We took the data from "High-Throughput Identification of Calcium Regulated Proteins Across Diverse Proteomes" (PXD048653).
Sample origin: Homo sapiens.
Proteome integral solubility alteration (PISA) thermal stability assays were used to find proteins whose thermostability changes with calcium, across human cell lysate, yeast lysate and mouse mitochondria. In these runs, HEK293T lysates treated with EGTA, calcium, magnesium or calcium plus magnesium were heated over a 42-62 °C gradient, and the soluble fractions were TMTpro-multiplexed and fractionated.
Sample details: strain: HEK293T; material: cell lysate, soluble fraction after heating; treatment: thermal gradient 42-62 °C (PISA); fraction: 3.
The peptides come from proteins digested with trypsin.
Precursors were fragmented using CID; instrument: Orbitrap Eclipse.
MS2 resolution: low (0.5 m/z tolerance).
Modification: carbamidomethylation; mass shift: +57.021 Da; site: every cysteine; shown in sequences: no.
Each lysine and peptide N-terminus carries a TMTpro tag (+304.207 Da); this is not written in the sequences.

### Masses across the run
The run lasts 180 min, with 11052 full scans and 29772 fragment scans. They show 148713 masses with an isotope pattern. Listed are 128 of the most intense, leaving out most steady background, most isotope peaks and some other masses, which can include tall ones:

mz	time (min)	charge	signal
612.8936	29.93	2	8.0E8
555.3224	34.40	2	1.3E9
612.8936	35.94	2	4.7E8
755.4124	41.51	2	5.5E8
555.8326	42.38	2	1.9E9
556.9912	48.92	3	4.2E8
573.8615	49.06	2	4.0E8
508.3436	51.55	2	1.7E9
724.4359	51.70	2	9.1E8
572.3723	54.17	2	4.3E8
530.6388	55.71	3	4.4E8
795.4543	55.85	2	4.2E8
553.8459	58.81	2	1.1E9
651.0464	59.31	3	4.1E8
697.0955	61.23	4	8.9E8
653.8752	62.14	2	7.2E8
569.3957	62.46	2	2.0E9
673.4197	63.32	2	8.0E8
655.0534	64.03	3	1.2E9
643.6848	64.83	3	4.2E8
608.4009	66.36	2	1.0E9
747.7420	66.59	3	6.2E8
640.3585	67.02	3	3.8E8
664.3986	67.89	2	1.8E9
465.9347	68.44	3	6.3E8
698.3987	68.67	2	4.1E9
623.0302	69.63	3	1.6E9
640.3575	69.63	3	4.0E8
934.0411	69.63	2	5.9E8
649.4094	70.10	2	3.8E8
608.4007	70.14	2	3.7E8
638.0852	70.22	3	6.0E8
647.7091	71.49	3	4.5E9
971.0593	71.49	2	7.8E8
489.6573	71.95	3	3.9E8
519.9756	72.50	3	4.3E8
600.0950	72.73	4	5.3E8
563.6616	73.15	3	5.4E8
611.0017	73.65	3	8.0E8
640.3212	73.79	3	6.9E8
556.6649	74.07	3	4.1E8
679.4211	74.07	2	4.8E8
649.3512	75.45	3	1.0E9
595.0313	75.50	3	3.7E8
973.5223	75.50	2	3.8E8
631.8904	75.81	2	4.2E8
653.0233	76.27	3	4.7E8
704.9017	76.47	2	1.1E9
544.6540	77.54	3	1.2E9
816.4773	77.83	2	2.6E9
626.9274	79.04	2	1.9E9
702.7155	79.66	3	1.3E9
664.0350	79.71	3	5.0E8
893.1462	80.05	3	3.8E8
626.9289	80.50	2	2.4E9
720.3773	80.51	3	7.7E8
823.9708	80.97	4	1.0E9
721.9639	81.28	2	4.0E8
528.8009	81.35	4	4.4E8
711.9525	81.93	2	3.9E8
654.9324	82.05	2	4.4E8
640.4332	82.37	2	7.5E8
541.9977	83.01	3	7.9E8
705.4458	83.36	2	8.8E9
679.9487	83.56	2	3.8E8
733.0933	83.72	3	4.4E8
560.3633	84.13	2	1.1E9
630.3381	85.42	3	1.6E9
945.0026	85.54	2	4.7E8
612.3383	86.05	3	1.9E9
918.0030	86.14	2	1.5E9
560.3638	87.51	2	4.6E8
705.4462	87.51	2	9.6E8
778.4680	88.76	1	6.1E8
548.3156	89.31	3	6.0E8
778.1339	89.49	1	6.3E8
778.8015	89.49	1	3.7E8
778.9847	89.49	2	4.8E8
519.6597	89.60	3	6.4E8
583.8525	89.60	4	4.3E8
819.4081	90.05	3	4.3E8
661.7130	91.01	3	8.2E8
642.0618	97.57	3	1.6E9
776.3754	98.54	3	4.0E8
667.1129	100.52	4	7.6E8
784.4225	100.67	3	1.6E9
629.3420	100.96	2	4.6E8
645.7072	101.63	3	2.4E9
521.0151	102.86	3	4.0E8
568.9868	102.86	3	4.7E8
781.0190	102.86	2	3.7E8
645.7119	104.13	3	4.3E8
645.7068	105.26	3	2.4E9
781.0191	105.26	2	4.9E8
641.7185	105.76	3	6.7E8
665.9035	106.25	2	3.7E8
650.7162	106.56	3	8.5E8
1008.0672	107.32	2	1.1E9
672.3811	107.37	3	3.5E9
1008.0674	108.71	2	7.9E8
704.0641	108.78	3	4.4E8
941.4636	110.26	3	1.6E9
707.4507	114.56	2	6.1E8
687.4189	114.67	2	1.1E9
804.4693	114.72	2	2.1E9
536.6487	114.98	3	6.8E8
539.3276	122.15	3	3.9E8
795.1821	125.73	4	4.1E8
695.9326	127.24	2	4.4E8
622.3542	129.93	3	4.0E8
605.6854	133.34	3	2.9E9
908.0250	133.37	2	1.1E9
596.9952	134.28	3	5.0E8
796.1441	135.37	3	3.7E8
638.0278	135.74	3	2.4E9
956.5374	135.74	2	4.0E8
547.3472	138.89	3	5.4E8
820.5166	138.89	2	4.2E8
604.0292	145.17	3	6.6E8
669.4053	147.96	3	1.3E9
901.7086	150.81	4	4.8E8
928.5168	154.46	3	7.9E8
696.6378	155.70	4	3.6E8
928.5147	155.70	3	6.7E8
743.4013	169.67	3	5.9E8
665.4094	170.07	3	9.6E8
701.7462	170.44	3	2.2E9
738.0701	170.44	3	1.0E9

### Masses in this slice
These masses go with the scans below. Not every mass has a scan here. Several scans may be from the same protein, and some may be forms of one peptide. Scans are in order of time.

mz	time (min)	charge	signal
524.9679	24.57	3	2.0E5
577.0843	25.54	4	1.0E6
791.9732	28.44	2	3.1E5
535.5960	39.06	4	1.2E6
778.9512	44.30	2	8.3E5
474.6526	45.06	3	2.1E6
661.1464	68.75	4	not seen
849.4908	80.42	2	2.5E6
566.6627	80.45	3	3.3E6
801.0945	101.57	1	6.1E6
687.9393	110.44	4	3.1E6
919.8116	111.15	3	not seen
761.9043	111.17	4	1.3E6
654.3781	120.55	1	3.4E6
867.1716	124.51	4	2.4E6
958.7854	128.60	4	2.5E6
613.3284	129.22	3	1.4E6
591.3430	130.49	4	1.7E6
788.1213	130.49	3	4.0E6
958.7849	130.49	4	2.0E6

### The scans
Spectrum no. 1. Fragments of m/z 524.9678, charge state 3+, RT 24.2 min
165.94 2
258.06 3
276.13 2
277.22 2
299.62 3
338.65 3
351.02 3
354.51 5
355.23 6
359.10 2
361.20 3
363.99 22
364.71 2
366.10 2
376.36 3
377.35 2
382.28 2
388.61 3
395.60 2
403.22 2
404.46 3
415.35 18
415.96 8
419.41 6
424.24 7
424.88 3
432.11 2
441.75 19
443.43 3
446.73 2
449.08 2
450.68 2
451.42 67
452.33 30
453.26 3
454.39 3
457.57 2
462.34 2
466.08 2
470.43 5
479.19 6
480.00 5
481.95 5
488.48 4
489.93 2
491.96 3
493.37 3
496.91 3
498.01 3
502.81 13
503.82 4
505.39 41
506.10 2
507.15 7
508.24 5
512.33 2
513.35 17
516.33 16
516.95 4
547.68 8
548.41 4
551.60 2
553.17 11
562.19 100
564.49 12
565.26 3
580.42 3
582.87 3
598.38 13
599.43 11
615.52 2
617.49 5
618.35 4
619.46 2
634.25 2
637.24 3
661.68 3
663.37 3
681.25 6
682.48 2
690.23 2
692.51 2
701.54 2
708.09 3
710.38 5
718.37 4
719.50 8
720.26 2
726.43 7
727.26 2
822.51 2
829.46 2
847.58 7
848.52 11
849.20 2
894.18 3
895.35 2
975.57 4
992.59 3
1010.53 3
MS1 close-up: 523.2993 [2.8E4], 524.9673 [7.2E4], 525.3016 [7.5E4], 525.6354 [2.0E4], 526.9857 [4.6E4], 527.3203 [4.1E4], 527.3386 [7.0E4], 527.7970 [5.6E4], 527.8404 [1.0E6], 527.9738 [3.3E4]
Peak annotations:
ion	m/z
y1 +K	451.42
y2 +M[Oxidation]	598.38
y3 +Q	726.43
y3^2	363.99
b1 +A	376.36
b3 +QL	617.49
b4 +T	718.37
b5 +E	847.58
b6 +Q	975.57
b7^2 +M[Oxidation]	562.19
b5-18^2	415.35
b7-18^2	553.17
y3 isotope	727.26
Likeliest peptide: AQLTEQM[Oxidation]K
Confidence in the match: high, 99%
Source protein: SLIT-ROBO Rho GTPase-activating protein 2 (SRGAP2, O75044) (or a close relative)

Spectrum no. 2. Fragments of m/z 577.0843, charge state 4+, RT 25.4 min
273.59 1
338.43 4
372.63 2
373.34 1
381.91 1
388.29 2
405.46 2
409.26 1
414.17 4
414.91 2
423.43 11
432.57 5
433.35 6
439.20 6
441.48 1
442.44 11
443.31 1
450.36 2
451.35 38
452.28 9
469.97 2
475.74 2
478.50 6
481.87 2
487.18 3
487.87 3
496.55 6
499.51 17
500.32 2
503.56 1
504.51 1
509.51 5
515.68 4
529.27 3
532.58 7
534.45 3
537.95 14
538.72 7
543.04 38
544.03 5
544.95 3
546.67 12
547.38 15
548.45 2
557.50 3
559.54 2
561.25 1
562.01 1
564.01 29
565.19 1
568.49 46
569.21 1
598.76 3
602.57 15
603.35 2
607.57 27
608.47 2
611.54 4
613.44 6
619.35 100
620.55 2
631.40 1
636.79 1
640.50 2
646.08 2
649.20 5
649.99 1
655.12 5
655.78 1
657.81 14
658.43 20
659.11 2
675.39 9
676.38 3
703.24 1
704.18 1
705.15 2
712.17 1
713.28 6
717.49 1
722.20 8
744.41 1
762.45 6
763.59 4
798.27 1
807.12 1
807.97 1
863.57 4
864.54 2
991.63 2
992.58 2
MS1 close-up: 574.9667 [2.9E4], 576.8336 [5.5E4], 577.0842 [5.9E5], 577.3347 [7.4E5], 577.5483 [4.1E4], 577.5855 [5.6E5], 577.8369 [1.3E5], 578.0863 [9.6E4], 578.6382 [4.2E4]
Peak annotations:
ion	m/z
y1 +K	451.35
y2^2 +K	442.44
y3^2 +N	499.51
y4^2 +S	543.04
y5^2 +E	607.57
y6^2 +T	657.81
b3 +QLE	675.39
b4 +S	762.45
b5 +T	863.57
b6 +Q	991.63
b7^2 +T	546.67
b7-18^2	537.95
b8-18^2	602.57
y1 isotope	452.28
b3 isotope	676.38
b5 isotope	864.54
b6 isotope	992.58
Likeliest peptide: QLESTQTESNKK
Confidence in the match: high, 99%
Source protein: Kinesin-1 heavy chain (KIF5B, P33176)

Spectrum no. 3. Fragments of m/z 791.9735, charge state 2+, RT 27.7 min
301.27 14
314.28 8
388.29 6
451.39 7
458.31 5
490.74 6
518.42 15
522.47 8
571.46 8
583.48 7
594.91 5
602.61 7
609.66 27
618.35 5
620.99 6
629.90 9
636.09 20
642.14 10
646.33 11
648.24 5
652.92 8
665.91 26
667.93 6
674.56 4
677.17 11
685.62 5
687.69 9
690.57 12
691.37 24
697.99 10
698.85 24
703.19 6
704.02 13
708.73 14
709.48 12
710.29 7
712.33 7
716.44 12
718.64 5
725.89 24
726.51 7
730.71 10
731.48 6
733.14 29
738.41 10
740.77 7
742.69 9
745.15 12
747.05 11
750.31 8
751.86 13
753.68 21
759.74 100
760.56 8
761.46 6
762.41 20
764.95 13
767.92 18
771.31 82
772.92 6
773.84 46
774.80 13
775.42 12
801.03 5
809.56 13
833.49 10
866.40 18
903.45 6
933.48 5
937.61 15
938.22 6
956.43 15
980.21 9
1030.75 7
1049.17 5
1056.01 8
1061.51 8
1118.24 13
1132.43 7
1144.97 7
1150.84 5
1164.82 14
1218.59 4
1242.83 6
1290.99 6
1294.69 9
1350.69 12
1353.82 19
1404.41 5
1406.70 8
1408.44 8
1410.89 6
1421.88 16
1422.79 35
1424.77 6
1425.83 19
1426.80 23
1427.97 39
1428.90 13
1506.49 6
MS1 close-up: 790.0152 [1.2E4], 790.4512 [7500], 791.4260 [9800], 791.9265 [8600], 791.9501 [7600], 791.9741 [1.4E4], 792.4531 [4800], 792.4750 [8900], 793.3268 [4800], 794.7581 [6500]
Peak annotations:
ion	m/z
y1 +K	451.39
y2 +A	522.47
y3 +S	609.66
y4 +V	708.73
y5 +T	809.56
y6 +Q	937.61
y8 +VQ	1164.82
b2 +NV	518.42
b3 +Q	646.33
b7	1061.51
y4-18	690.57
a3	618.35
Likeliest peptide: NVQQTVSAK
Confidence in the match: fairly high, 90%
Source protein: Mediator of RNA polymerase II transcription subunit 6 (MED6, O75586)

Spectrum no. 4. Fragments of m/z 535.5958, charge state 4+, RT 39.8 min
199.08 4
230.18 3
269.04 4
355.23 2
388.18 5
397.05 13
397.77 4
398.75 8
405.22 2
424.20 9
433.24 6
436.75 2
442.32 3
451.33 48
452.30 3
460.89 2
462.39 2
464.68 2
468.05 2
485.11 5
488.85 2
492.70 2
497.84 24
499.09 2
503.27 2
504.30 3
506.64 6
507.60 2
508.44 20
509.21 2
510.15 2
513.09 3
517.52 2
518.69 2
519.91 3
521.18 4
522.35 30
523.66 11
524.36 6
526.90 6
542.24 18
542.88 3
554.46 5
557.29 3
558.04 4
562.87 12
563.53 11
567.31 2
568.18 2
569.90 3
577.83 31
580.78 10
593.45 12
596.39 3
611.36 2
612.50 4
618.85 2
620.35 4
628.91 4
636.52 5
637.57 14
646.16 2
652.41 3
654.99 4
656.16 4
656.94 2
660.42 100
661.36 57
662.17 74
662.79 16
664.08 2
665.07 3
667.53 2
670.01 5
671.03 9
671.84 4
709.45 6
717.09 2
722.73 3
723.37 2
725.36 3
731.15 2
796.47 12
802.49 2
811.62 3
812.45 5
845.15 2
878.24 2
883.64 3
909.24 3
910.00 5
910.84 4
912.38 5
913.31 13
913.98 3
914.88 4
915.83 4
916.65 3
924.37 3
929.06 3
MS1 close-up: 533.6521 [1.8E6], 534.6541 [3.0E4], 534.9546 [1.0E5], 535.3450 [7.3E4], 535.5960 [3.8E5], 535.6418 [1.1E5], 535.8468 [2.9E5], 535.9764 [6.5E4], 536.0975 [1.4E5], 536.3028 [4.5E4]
Peak annotations:
ion	m/z
y1 +K	451.33
y4^2 +QIK	562.87
b3^2 +YKD	508.44
y1 isotope	452.30
Likeliest peptide: YKDQIKK
Confidence in the match: fairly high, 90%
Source protein: Charged multivesicular body protein 5 (CHMP5, Q9NZZ3)

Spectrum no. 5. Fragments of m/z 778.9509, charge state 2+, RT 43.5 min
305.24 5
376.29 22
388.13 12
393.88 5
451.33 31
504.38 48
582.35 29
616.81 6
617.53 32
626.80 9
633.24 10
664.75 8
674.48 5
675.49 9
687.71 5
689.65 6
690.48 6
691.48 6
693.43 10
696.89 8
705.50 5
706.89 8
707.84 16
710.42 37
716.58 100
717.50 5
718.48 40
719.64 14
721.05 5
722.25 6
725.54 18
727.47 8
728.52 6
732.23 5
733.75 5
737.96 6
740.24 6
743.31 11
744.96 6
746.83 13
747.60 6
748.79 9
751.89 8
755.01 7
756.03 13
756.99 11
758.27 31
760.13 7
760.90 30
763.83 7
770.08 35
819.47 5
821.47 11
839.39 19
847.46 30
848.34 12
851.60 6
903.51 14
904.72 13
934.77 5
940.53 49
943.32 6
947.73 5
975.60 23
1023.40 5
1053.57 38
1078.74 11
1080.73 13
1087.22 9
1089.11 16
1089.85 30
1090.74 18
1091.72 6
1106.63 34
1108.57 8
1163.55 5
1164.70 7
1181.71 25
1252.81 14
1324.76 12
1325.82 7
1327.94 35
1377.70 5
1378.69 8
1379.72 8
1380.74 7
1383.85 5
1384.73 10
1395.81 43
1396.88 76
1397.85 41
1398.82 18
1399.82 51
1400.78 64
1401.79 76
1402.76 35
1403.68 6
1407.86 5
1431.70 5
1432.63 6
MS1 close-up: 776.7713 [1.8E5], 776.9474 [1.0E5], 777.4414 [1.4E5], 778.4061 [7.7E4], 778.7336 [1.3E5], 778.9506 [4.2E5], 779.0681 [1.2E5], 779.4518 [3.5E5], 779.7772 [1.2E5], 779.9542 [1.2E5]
Relative to scan 1, this peptide measures about 15.99 Da lighter. The peaks in common include scan 1's b1, b3, b4, b5, b6 and y1. Moved by the same mass: scan 1's y2 to 582.35, y3 to 710.42.
Peak annotations:
ion	m/z
y1 +K	451.33
y2 +M	582.35
y3 +Q	710.42
y4 +E	839.39
y5 +T	940.53
y6 +L	1053.57
y7 +Q	1181.71
b1 +A	376.29
b2 +Q	504.38
b3 +L	617.53
b4 +T	718.48
b5 +E	847.46
b6 +Q	975.60
b7 +M	1106.63
y3-17	693.43
y4-18	821.47
y7-17	1164.70
a5	819.47
precursor-18^2	770.08
b4 isotope	719.64
b5 isotope	848.34
Likeliest peptide: AQLTEQMK
Confidence in the match: high, 99%
Source protein: SLIT-ROBO Rho GTPase-activating protein 2 (SRGAP2, O75044) (or a close relative)

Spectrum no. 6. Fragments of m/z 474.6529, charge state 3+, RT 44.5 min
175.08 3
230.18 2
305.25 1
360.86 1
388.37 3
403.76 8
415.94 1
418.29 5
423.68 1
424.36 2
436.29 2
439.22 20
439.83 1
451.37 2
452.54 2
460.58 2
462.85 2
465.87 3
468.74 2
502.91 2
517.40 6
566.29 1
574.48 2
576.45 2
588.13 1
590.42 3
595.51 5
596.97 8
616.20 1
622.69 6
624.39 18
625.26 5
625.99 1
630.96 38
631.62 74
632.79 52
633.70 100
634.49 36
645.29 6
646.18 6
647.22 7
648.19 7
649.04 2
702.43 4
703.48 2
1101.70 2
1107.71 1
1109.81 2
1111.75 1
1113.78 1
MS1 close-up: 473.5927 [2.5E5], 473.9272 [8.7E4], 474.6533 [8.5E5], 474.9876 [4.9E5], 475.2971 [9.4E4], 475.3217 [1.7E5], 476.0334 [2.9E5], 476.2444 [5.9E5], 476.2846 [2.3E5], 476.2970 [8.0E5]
Peak annotations:
ion	m/z
y1 +R	175.08
b1 +L	418.29
b2 +V	517.40
b3 +G	574.48
b4 +Q	702.43
b6^2 +LK	624.39
y2-17	590.42
precursor-18^3	468.74
b4 isotope	703.48
Likeliest peptide: LVGQLKR
Confidence in the match: medium, 75%
Source protein: 5'-deoxynucleotidase HDDC2 (HDDC2, Q7Z4H3), if the peptide is right

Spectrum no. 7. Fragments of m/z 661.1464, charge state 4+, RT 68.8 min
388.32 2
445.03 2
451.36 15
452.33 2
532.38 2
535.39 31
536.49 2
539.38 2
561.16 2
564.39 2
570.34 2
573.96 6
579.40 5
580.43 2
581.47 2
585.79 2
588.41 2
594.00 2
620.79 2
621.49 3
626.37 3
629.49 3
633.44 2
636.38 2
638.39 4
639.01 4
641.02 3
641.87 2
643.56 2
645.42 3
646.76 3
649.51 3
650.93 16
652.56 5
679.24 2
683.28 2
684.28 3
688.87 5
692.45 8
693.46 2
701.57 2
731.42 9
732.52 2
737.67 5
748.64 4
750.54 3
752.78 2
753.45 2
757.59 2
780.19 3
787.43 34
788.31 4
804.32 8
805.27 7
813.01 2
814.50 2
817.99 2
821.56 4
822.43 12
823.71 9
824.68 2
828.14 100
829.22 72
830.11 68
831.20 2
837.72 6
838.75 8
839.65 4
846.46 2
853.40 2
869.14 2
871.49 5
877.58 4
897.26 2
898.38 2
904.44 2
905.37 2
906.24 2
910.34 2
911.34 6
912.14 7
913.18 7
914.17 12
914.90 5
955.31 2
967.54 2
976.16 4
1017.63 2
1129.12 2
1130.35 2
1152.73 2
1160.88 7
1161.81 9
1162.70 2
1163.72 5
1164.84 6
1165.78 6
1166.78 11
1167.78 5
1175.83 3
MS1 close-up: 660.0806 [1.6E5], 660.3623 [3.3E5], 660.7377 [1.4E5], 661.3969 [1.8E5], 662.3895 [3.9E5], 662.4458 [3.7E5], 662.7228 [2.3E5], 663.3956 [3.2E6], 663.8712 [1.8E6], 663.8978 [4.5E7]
Peak annotations:
ion	m/z
y1 +K	451.36
y2 +Q	579.40
y3 +L	692.45
y4 +E	821.56
b2 +NI	532.38
b6	1017.63
b11^3	650.93
b13^3 +LQ	731.42
y1 isotope	452.33
y3 isotope	693.46
Likeliest peptide: NITVREEEKLELQK
Confidence in the match: fairly high, 90%
Source protein: U5 small nuclear ribonucleoprotein 200 kDa helicase (SNRNP200, O75643)

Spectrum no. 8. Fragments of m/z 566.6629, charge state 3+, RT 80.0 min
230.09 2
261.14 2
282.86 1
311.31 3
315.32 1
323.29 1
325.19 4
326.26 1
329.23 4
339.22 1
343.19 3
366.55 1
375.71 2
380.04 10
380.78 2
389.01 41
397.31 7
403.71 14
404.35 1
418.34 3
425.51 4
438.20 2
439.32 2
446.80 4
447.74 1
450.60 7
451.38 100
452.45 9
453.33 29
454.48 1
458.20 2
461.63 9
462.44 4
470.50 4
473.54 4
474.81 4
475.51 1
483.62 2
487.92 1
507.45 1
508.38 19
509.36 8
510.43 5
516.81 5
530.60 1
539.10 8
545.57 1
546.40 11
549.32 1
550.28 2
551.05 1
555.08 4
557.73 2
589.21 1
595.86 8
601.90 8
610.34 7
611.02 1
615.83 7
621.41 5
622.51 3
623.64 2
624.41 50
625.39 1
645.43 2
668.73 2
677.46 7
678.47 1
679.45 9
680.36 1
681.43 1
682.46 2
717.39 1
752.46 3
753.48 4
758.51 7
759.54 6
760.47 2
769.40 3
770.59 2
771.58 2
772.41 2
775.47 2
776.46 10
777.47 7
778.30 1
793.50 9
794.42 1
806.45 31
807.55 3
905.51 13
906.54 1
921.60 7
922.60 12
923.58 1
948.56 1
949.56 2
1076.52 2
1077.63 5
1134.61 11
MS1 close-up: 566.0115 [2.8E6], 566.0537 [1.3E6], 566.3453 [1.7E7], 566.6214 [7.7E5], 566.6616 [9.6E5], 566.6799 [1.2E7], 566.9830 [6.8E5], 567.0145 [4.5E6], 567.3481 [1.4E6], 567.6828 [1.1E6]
Peak annotations:
ion	m/z
y1 +K	451.38
y3 +DI	679.45
y4 +N	793.50
y4^2	397.31
y5^2 +V	446.80
b1 +L	418.34
b2 +Q	546.40
b3 +M	677.46
b4 +E	806.45
b4^2	403.71
b5 +V	905.51
b5^2	453.33
b7 +ND	1134.61
b8^2 +I	624.41
y4-17	776.46
y1 isotope	452.45
b3 isotope	678.47
y3 isotope	680.36
y4 isotope	794.42
b4 isotope	807.55
b5 isotope	906.54
Likeliest peptide: LQMEVNDIK
Confidence in the match: fairly high, 90%
Other possibilities: SQTRDLQGGK - very low, 5%

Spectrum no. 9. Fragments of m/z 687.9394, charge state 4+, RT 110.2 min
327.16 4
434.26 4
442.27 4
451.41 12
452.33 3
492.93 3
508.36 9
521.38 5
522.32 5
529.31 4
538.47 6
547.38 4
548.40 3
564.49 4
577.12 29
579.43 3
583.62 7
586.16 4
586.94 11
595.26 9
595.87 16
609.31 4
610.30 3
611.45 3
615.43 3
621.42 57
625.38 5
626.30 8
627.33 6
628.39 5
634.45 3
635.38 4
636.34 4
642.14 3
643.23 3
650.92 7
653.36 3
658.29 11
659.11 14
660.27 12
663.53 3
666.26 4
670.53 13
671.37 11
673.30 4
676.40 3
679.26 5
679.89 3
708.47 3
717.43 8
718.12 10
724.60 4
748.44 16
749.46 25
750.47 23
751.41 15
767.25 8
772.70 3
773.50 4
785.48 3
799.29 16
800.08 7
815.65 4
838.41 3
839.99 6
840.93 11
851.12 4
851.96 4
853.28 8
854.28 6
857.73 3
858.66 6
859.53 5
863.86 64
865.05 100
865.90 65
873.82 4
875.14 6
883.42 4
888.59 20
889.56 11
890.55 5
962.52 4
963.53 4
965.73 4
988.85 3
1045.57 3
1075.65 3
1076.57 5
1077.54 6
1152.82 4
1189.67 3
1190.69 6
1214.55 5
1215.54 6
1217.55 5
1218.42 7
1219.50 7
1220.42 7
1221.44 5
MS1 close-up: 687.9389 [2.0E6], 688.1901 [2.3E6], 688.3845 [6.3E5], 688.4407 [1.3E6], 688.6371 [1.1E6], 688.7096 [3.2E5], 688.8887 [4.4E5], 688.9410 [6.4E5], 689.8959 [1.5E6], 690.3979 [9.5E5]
Peak annotations:
ion	m/z
y1 +K	451.41
y5	1152.82
y5^2	577.12
y6^2 +Y	658.29
y8^3 +IK	621.42
b2 +EL	547.38
b4 +IL	773.50
b5 +D	888.59
b8^2 +IKY	799.29
y1 isotope	452.33
b5 isotope	889.56
Likeliest peptide: ELILDIKYPATKK
Confidence in the match: high, 99%
Source protein: Rab3 GTPase-activating protein non-catalytic subunit (RAB3GAP2, Q9H2M9)

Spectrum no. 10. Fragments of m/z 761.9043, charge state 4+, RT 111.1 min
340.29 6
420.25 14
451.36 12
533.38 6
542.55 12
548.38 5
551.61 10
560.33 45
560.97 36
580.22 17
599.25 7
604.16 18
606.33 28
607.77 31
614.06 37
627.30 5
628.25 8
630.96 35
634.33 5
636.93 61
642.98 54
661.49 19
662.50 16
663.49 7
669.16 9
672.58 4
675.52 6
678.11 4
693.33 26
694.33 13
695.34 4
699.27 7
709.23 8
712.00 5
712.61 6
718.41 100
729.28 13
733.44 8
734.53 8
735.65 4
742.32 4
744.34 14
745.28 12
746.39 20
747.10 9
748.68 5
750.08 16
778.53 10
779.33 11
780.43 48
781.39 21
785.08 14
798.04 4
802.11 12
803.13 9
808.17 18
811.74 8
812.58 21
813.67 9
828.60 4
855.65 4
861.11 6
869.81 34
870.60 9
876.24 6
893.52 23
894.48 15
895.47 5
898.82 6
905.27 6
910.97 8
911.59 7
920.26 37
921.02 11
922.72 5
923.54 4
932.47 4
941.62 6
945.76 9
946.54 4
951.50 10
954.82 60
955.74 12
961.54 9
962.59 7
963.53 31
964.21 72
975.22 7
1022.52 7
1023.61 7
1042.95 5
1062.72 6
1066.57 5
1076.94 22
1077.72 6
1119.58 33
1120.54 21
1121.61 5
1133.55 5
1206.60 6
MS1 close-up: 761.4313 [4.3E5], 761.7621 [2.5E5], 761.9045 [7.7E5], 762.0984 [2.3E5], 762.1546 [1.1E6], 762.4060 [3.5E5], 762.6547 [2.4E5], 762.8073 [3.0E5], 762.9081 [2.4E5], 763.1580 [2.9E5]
Peak annotations:
ion	m/z
y5	606.33
y6 +S	693.33
y7 +S	780.43
y8 +L	893.52
y9 +E	1022.52
y10 +P	1119.58
y10^2	560.33
y11 +S	1206.60
y14^2 +ALT	746.39
b2 +DL	533.38
b3 +T	634.33
b4 +V	733.44
b6 +LD	961.54
b13^2	869.81
b14^2 +T	920.26
b14^3	614.06
b15^2 +S	963.53
b15^3	642.98
b17^2 +PE	1076.94
b17^3	718.41
b19^3 +LS	785.08
b5-18	828.60
y4 or b1	420.25
y6 isotope	694.33
y7 isotope	781.39
y8 isotope	894.48
y10 isotope	1120.54
Likeliest peptide: DLTVLDHTRPTALTSPELSSWSASR
Confidence in the match: high, 99%
Source protein: Lysine-specific demethylase 4B (KDM4B, O94953)

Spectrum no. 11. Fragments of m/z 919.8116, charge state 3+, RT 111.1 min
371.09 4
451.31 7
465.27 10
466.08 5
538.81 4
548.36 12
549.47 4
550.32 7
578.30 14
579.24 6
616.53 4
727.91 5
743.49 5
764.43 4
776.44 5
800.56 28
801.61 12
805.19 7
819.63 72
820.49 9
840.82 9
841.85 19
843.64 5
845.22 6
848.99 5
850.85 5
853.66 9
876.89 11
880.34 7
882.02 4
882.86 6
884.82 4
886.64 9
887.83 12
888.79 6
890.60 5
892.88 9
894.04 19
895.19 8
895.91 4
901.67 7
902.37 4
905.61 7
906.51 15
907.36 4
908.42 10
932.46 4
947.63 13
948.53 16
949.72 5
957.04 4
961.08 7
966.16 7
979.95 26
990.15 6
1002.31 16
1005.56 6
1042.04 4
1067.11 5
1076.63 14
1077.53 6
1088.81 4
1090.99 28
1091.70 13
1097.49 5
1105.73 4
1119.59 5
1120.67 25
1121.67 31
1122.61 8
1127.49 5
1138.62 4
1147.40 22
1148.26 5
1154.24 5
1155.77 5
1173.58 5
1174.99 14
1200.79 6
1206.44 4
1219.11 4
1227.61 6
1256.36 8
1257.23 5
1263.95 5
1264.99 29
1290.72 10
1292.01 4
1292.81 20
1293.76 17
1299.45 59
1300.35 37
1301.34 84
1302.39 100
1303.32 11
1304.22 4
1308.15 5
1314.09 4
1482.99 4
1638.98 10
Peak annotations:
ion	m/z
y7	800.56
y8 +F	947.63
y9 +E	1076.63
y9^2	538.81
y11^2 +KE	819.63
y12^2 +D	876.89
y15^2 +SNE	1042.04
y16^2 +P	1090.99
y17^2 +L	1147.40
b1 +C	465.27
b2 +L	578.30
b6	1005.56
b7 +D	1120.67
b9^2 +KE	841.85
b11^2 +EF	979.95
b2 isotope	579.24
y7 isotope	801.61
y9 isotope	1077.53
Likeliest peptide: CLPSNEDKEEFPLCALAR
Confidence in the match: high, 99%
Source protein: F-box only protein 17 (FBXO17, Q96EF6)

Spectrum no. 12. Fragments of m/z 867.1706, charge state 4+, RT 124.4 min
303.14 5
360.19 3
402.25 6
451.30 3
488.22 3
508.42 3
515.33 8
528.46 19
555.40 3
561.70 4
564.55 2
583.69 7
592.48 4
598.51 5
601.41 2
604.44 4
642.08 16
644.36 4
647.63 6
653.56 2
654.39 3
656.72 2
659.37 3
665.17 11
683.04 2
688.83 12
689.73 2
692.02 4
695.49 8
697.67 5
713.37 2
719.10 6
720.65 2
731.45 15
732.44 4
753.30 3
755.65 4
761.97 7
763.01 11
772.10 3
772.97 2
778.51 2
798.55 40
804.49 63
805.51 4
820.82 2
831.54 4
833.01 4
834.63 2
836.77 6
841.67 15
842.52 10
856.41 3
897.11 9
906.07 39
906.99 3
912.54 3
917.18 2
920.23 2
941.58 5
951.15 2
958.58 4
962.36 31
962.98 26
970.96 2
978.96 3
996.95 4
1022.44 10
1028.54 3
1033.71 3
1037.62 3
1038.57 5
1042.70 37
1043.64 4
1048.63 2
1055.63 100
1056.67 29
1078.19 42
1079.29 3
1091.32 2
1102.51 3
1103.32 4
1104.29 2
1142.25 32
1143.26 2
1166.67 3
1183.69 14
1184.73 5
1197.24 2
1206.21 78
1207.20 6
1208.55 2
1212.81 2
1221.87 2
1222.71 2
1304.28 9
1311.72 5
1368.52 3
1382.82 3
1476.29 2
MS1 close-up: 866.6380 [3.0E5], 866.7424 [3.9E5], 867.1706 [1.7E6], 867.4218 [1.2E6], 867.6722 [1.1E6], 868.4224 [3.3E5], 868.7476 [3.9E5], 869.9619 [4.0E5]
Peak annotations:
ion	m/z
y2 +QR	303.14
y3 +V	402.25
y4 +L	515.33
y5 +E	644.36
y6 +S	731.45
y8 +VQ	958.58
y9 +P	1055.63
y9^2	528.46
y10 +Q	1183.69
y11 +Q	1311.72
y12 +A	1382.82
y13^2 +C	772.10
b4	856.41
b11^2	798.55
b13^2 +SQ	906.07
b14^2 +L	962.36
b15^2 +C	1042.70
b16^2 +A	1078.19
b17^2 +Q	1142.25
b18^2 +Q	1206.21
b20^2 +PV	1304.28
b23^2 +QSE	1476.29
y10-17	1166.67
b13-18^2	897.11
b10^2 or y13-18^2	763.01
b12^2 or y7-18	841.67
y6 isotope	732.44
y9 isotope	1056.67
y10 isotope	1184.73
Likeliest peptide: FEFQPHMGDMASQLCAQQPVQSELVQR
Confidence in the match: high, 99%
Source protein: SLIT-ROBO Rho GTPase-activating protein 2 (SRGAP2, O75044) (or a close relative)

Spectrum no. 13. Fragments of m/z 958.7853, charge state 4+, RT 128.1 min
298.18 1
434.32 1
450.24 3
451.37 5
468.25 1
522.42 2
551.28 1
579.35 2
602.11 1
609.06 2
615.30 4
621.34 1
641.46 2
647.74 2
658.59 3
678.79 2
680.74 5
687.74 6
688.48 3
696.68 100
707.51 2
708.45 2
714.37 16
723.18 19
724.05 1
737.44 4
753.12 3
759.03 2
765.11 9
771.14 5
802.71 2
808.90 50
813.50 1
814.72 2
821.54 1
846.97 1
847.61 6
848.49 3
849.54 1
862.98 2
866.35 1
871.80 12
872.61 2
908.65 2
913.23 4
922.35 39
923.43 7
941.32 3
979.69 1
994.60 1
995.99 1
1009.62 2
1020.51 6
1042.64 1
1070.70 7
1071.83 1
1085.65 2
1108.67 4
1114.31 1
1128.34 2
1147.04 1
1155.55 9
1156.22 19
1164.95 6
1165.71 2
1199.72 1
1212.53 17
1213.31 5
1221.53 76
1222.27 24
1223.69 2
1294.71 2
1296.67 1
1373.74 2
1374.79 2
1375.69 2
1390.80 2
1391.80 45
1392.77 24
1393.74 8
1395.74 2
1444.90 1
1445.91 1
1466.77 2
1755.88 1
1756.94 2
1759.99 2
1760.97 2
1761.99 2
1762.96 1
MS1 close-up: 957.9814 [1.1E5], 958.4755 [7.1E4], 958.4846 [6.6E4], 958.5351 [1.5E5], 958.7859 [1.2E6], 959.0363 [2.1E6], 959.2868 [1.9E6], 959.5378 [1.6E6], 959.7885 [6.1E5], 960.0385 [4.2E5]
Peak annotations:
ion	m/z
y1 +K	451.37
y2 +Q	579.35
y5 +SNQ	908.65
y10	1391.80
y10^2	696.68
y11^2 +I	753.12
b9^2	658.59
b10^2 +E	723.18
b13^2 +PSI	871.80
b14^2 +T	922.35
b17^2 +PVT	1070.70
b19^2 +ST	1164.95
b20^2 +I	1221.53
y10-17	1374.79
b19-18^2	1155.55
b20-18^2	1212.53
y10-17 isotope	1375.69
y10 isotope	1392.77
Likeliest peptide: RLGLESEILEPSITPVTSTIPPTSTSNQQK
Confidence in the match: high, 99%
Source protein: WW domain-binding protein 4 (WBP4, O75554)

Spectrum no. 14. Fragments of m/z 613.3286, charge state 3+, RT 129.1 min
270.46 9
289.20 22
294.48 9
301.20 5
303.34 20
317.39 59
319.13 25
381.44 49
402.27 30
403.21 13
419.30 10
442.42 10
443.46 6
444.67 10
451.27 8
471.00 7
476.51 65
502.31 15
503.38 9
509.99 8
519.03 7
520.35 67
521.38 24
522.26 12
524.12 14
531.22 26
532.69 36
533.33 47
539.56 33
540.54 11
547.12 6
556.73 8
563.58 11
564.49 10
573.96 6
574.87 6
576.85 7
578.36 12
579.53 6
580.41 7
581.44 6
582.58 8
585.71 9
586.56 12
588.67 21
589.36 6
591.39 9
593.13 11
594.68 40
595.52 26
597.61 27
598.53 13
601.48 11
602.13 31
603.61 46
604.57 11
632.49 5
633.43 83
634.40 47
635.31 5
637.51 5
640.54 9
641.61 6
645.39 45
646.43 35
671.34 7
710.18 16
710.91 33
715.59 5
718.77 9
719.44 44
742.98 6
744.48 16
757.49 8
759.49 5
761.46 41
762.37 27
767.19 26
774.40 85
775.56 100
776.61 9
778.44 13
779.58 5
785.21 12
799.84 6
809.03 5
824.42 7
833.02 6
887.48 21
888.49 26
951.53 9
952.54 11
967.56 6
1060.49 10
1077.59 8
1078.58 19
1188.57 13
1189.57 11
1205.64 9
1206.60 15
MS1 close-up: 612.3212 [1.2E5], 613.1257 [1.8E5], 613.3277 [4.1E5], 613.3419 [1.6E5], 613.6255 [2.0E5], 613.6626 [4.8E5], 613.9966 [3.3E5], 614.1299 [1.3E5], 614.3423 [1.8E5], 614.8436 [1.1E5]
Peak annotations:
ion	m/z
y2 +NR	289.20
y3 +L	402.27
y4 +E	531.22
y5 +N	645.39
y6 +E	774.40
y7 +L	887.48
y8 +W[Trp->Kynurenin]	1077.59
y8^2	539.56
y9 +Q	1205.64
y9^2	603.61
b1 +N	419.30
b2 +T	520.35
b3 +I	633.43
b4 +Q	761.46
b5 +W[Trp->Kynurenin]	951.53
b6^2 +L	532.69
b7^2 +E	597.61
b10^2 +NEL	775.56
y8-17	1060.49
y9-17	1188.57
b2-18	502.31
b4-17	744.48
b2 isotope	521.38
y9-17 isotope	1189.57
Likeliest peptide: NTIQW[Trp->Kynurenin]LENELNR
Confidence in the match: fairly high, 90%
Source protein: Kinesin-1 heavy chain (KIF5B, P33176)

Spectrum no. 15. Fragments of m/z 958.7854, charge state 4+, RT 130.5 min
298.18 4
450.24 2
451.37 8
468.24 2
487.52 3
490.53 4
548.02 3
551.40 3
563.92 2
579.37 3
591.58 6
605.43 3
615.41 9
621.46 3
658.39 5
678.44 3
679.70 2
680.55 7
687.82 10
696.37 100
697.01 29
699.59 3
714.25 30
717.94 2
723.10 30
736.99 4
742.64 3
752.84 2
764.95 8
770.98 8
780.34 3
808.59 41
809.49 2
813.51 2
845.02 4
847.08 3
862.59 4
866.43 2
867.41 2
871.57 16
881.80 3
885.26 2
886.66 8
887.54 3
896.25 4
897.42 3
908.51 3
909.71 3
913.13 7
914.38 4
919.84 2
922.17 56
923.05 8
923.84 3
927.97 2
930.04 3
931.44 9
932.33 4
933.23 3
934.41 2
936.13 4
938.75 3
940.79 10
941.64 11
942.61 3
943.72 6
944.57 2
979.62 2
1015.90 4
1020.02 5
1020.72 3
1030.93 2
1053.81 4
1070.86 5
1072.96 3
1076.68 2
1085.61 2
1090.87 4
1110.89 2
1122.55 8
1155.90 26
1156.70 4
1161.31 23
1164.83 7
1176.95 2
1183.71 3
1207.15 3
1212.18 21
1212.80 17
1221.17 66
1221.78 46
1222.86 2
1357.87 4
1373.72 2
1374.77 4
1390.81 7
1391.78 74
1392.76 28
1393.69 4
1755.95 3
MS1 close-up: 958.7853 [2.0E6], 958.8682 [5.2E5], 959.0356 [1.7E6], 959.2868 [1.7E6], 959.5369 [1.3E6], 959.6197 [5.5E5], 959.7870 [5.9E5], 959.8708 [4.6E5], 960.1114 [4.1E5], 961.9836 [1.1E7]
Same precursor as scan 13, but 2 min later. Shared peaks include scan 13's b17^2, b19^2, b20^2, y1, y2, y5, y10 and y10^2.
Peak annotations:
ion	m/z
y1 +K	451.37
y2 +Q	579.37
y5 +SNQ	908.51
y10	1391.78
y10^2	696.37
b10^2	723.10
b13^2 +PSI	871.57
b14^2 +T	922.17
b17^2 +PVT	1070.86
b19^2 +ST	1164.83
b20^2 +I	1221.17
y10-18	1373.72
b19-18^2	1155.90
b20-18^2	1212.18
y10 isotope	1392.76
Likeliest peptide: RLGLESEILEPSITPVTSTIPPTSTSNQQK
Confidence in the match: fairly high, 90%
Source protein: WW domain-binding protein 4 (WBP4, O75554)

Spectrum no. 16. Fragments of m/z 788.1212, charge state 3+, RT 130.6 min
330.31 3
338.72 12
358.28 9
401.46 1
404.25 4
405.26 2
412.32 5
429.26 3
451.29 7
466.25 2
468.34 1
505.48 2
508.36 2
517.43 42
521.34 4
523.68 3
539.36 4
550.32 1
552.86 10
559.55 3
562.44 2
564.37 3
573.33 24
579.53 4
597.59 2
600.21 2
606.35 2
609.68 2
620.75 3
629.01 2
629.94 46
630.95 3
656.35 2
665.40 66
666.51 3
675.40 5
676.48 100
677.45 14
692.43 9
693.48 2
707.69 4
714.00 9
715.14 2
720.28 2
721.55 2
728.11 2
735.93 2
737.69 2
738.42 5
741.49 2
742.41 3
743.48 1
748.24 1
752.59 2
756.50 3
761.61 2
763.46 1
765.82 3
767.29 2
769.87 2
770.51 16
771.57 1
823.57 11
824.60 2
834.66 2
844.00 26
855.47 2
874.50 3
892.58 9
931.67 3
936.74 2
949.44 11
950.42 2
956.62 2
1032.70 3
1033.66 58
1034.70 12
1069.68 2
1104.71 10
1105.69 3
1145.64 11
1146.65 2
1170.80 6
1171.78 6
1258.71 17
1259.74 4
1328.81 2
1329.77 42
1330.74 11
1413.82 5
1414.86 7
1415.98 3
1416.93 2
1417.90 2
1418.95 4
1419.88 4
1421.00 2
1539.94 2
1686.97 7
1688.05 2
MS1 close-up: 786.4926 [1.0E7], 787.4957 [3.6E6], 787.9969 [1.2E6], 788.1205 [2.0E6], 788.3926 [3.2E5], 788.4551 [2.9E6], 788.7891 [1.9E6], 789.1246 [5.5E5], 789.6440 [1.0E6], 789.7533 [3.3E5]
Peak annotations:
ion	m/z
y1 +K	451.29
y2 +Q	579.53
y3 +P	676.48
y3^2	338.72
y4 +F	823.57
y4^2	412.32
y6 +PL	1033.66
y6^2	517.43
y7 +A	1104.71
y7^2	552.86
y10 +PVI	1413.82
y10^2	707.69
b3 +EEE	692.43
b6 +VTG	949.44
b8 +PV	1145.64
b8^2	573.33
b9 +I	1258.71
b9^2	629.94
b10 +A	1329.77
b10^2	665.40
b11^2 +P	714.00
b12 +L	1539.94
b12^2	770.51
b13 +F	1686.97
b13^2	844.00
y2-17	562.44
b5-18	874.50
b8-18^2	564.37
b12-18^2	761.61
b5 or b14^2	892.58
y3 isotope	677.45
b3 isotope	693.48
y4 isotope	824.60
b6 isotope	950.42
y6 isotope	1034.70
y7 isotope	1105.69
b8 isotope	1146.65
b9 isotope	1259.74
b10 isotope	1330.74
b13 isotope	1688.05
Likeliest peptide: EEEVTGPVIAPLFPQK
Confidence in the match: high, 99%
Source protein: U5 small nuclear ribonucleoprotein 200 kDa helicase (SNRNP200, O75643)

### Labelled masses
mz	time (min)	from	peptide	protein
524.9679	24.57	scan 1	AQLTEQM[Oxidation]K	SRGAP2 (or a close relative)
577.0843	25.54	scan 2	QLESTQTESNKK	KIF5B
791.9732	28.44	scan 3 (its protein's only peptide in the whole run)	NVQQTVSAK	MED6 (rests on one peptide)
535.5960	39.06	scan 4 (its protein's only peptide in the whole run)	YKDQIKK	CHMP5 (rests on one peptide)
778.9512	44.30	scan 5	AQLTEQMK	SRGAP2 (or a close relative)
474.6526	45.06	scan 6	LVGQLKR (uncertain)	HDDC2, if the peptide is right
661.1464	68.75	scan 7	NITVREEEKLELQK	SNRNP200
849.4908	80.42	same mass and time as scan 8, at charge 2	LQMEVNDIK	-
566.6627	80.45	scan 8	LQMEVNDIK	-
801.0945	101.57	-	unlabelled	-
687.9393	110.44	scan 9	ELILDIKYPATKK	RAB3GAP2
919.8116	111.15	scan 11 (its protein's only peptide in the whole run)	CLPSNEDKEEFPLCALAR	FBXO17 (rests on one peptide)
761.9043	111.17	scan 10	DLTVLDHTRPTALTSPELSSWSASR	KDM4B
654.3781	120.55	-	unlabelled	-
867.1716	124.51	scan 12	FEFQPHMGDMASQLCAQQPVQSELVQR	SRGAP2 (or a close relative)
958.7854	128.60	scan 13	RLGLESEILEPSITPVTSTIPPTSTSNQQK	WBP4
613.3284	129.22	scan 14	NTIQW[Trp->Kynurenin]LENELNR	KIF5B
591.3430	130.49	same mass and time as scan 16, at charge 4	EEEVTGPVIAPLFPQK	SNRNP200
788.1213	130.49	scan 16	EEEVTGPVIAPLFPQK	SNRNP200
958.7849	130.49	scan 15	RLGLESEILEPSITPVTSTIPPTSTSNQQK	WBP4

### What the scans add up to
- Scans 1, 5 and 12: 2 peptides of SLIT-ROBO Rho GTPase-activating protein 2 (SRGAP2, O75044). These scans cover residues 26-33 and 343-369 of its 1071 residues. Each could also come from a close relative.
- Scans 2 and 14: 2 peptides of Kinesin-1 heavy chain (KIF5B, P33176). These scans cover residues 356-367 and 610-621 of its 963 residues.
- Scans 7 and 16: 2 peptides of U5 small nuclear ribonucleoprotein 200 kDa helicase (SNRNP200, O75643). These scans cover residues 1026-1039 and 2044-2059 of its 2136 residues.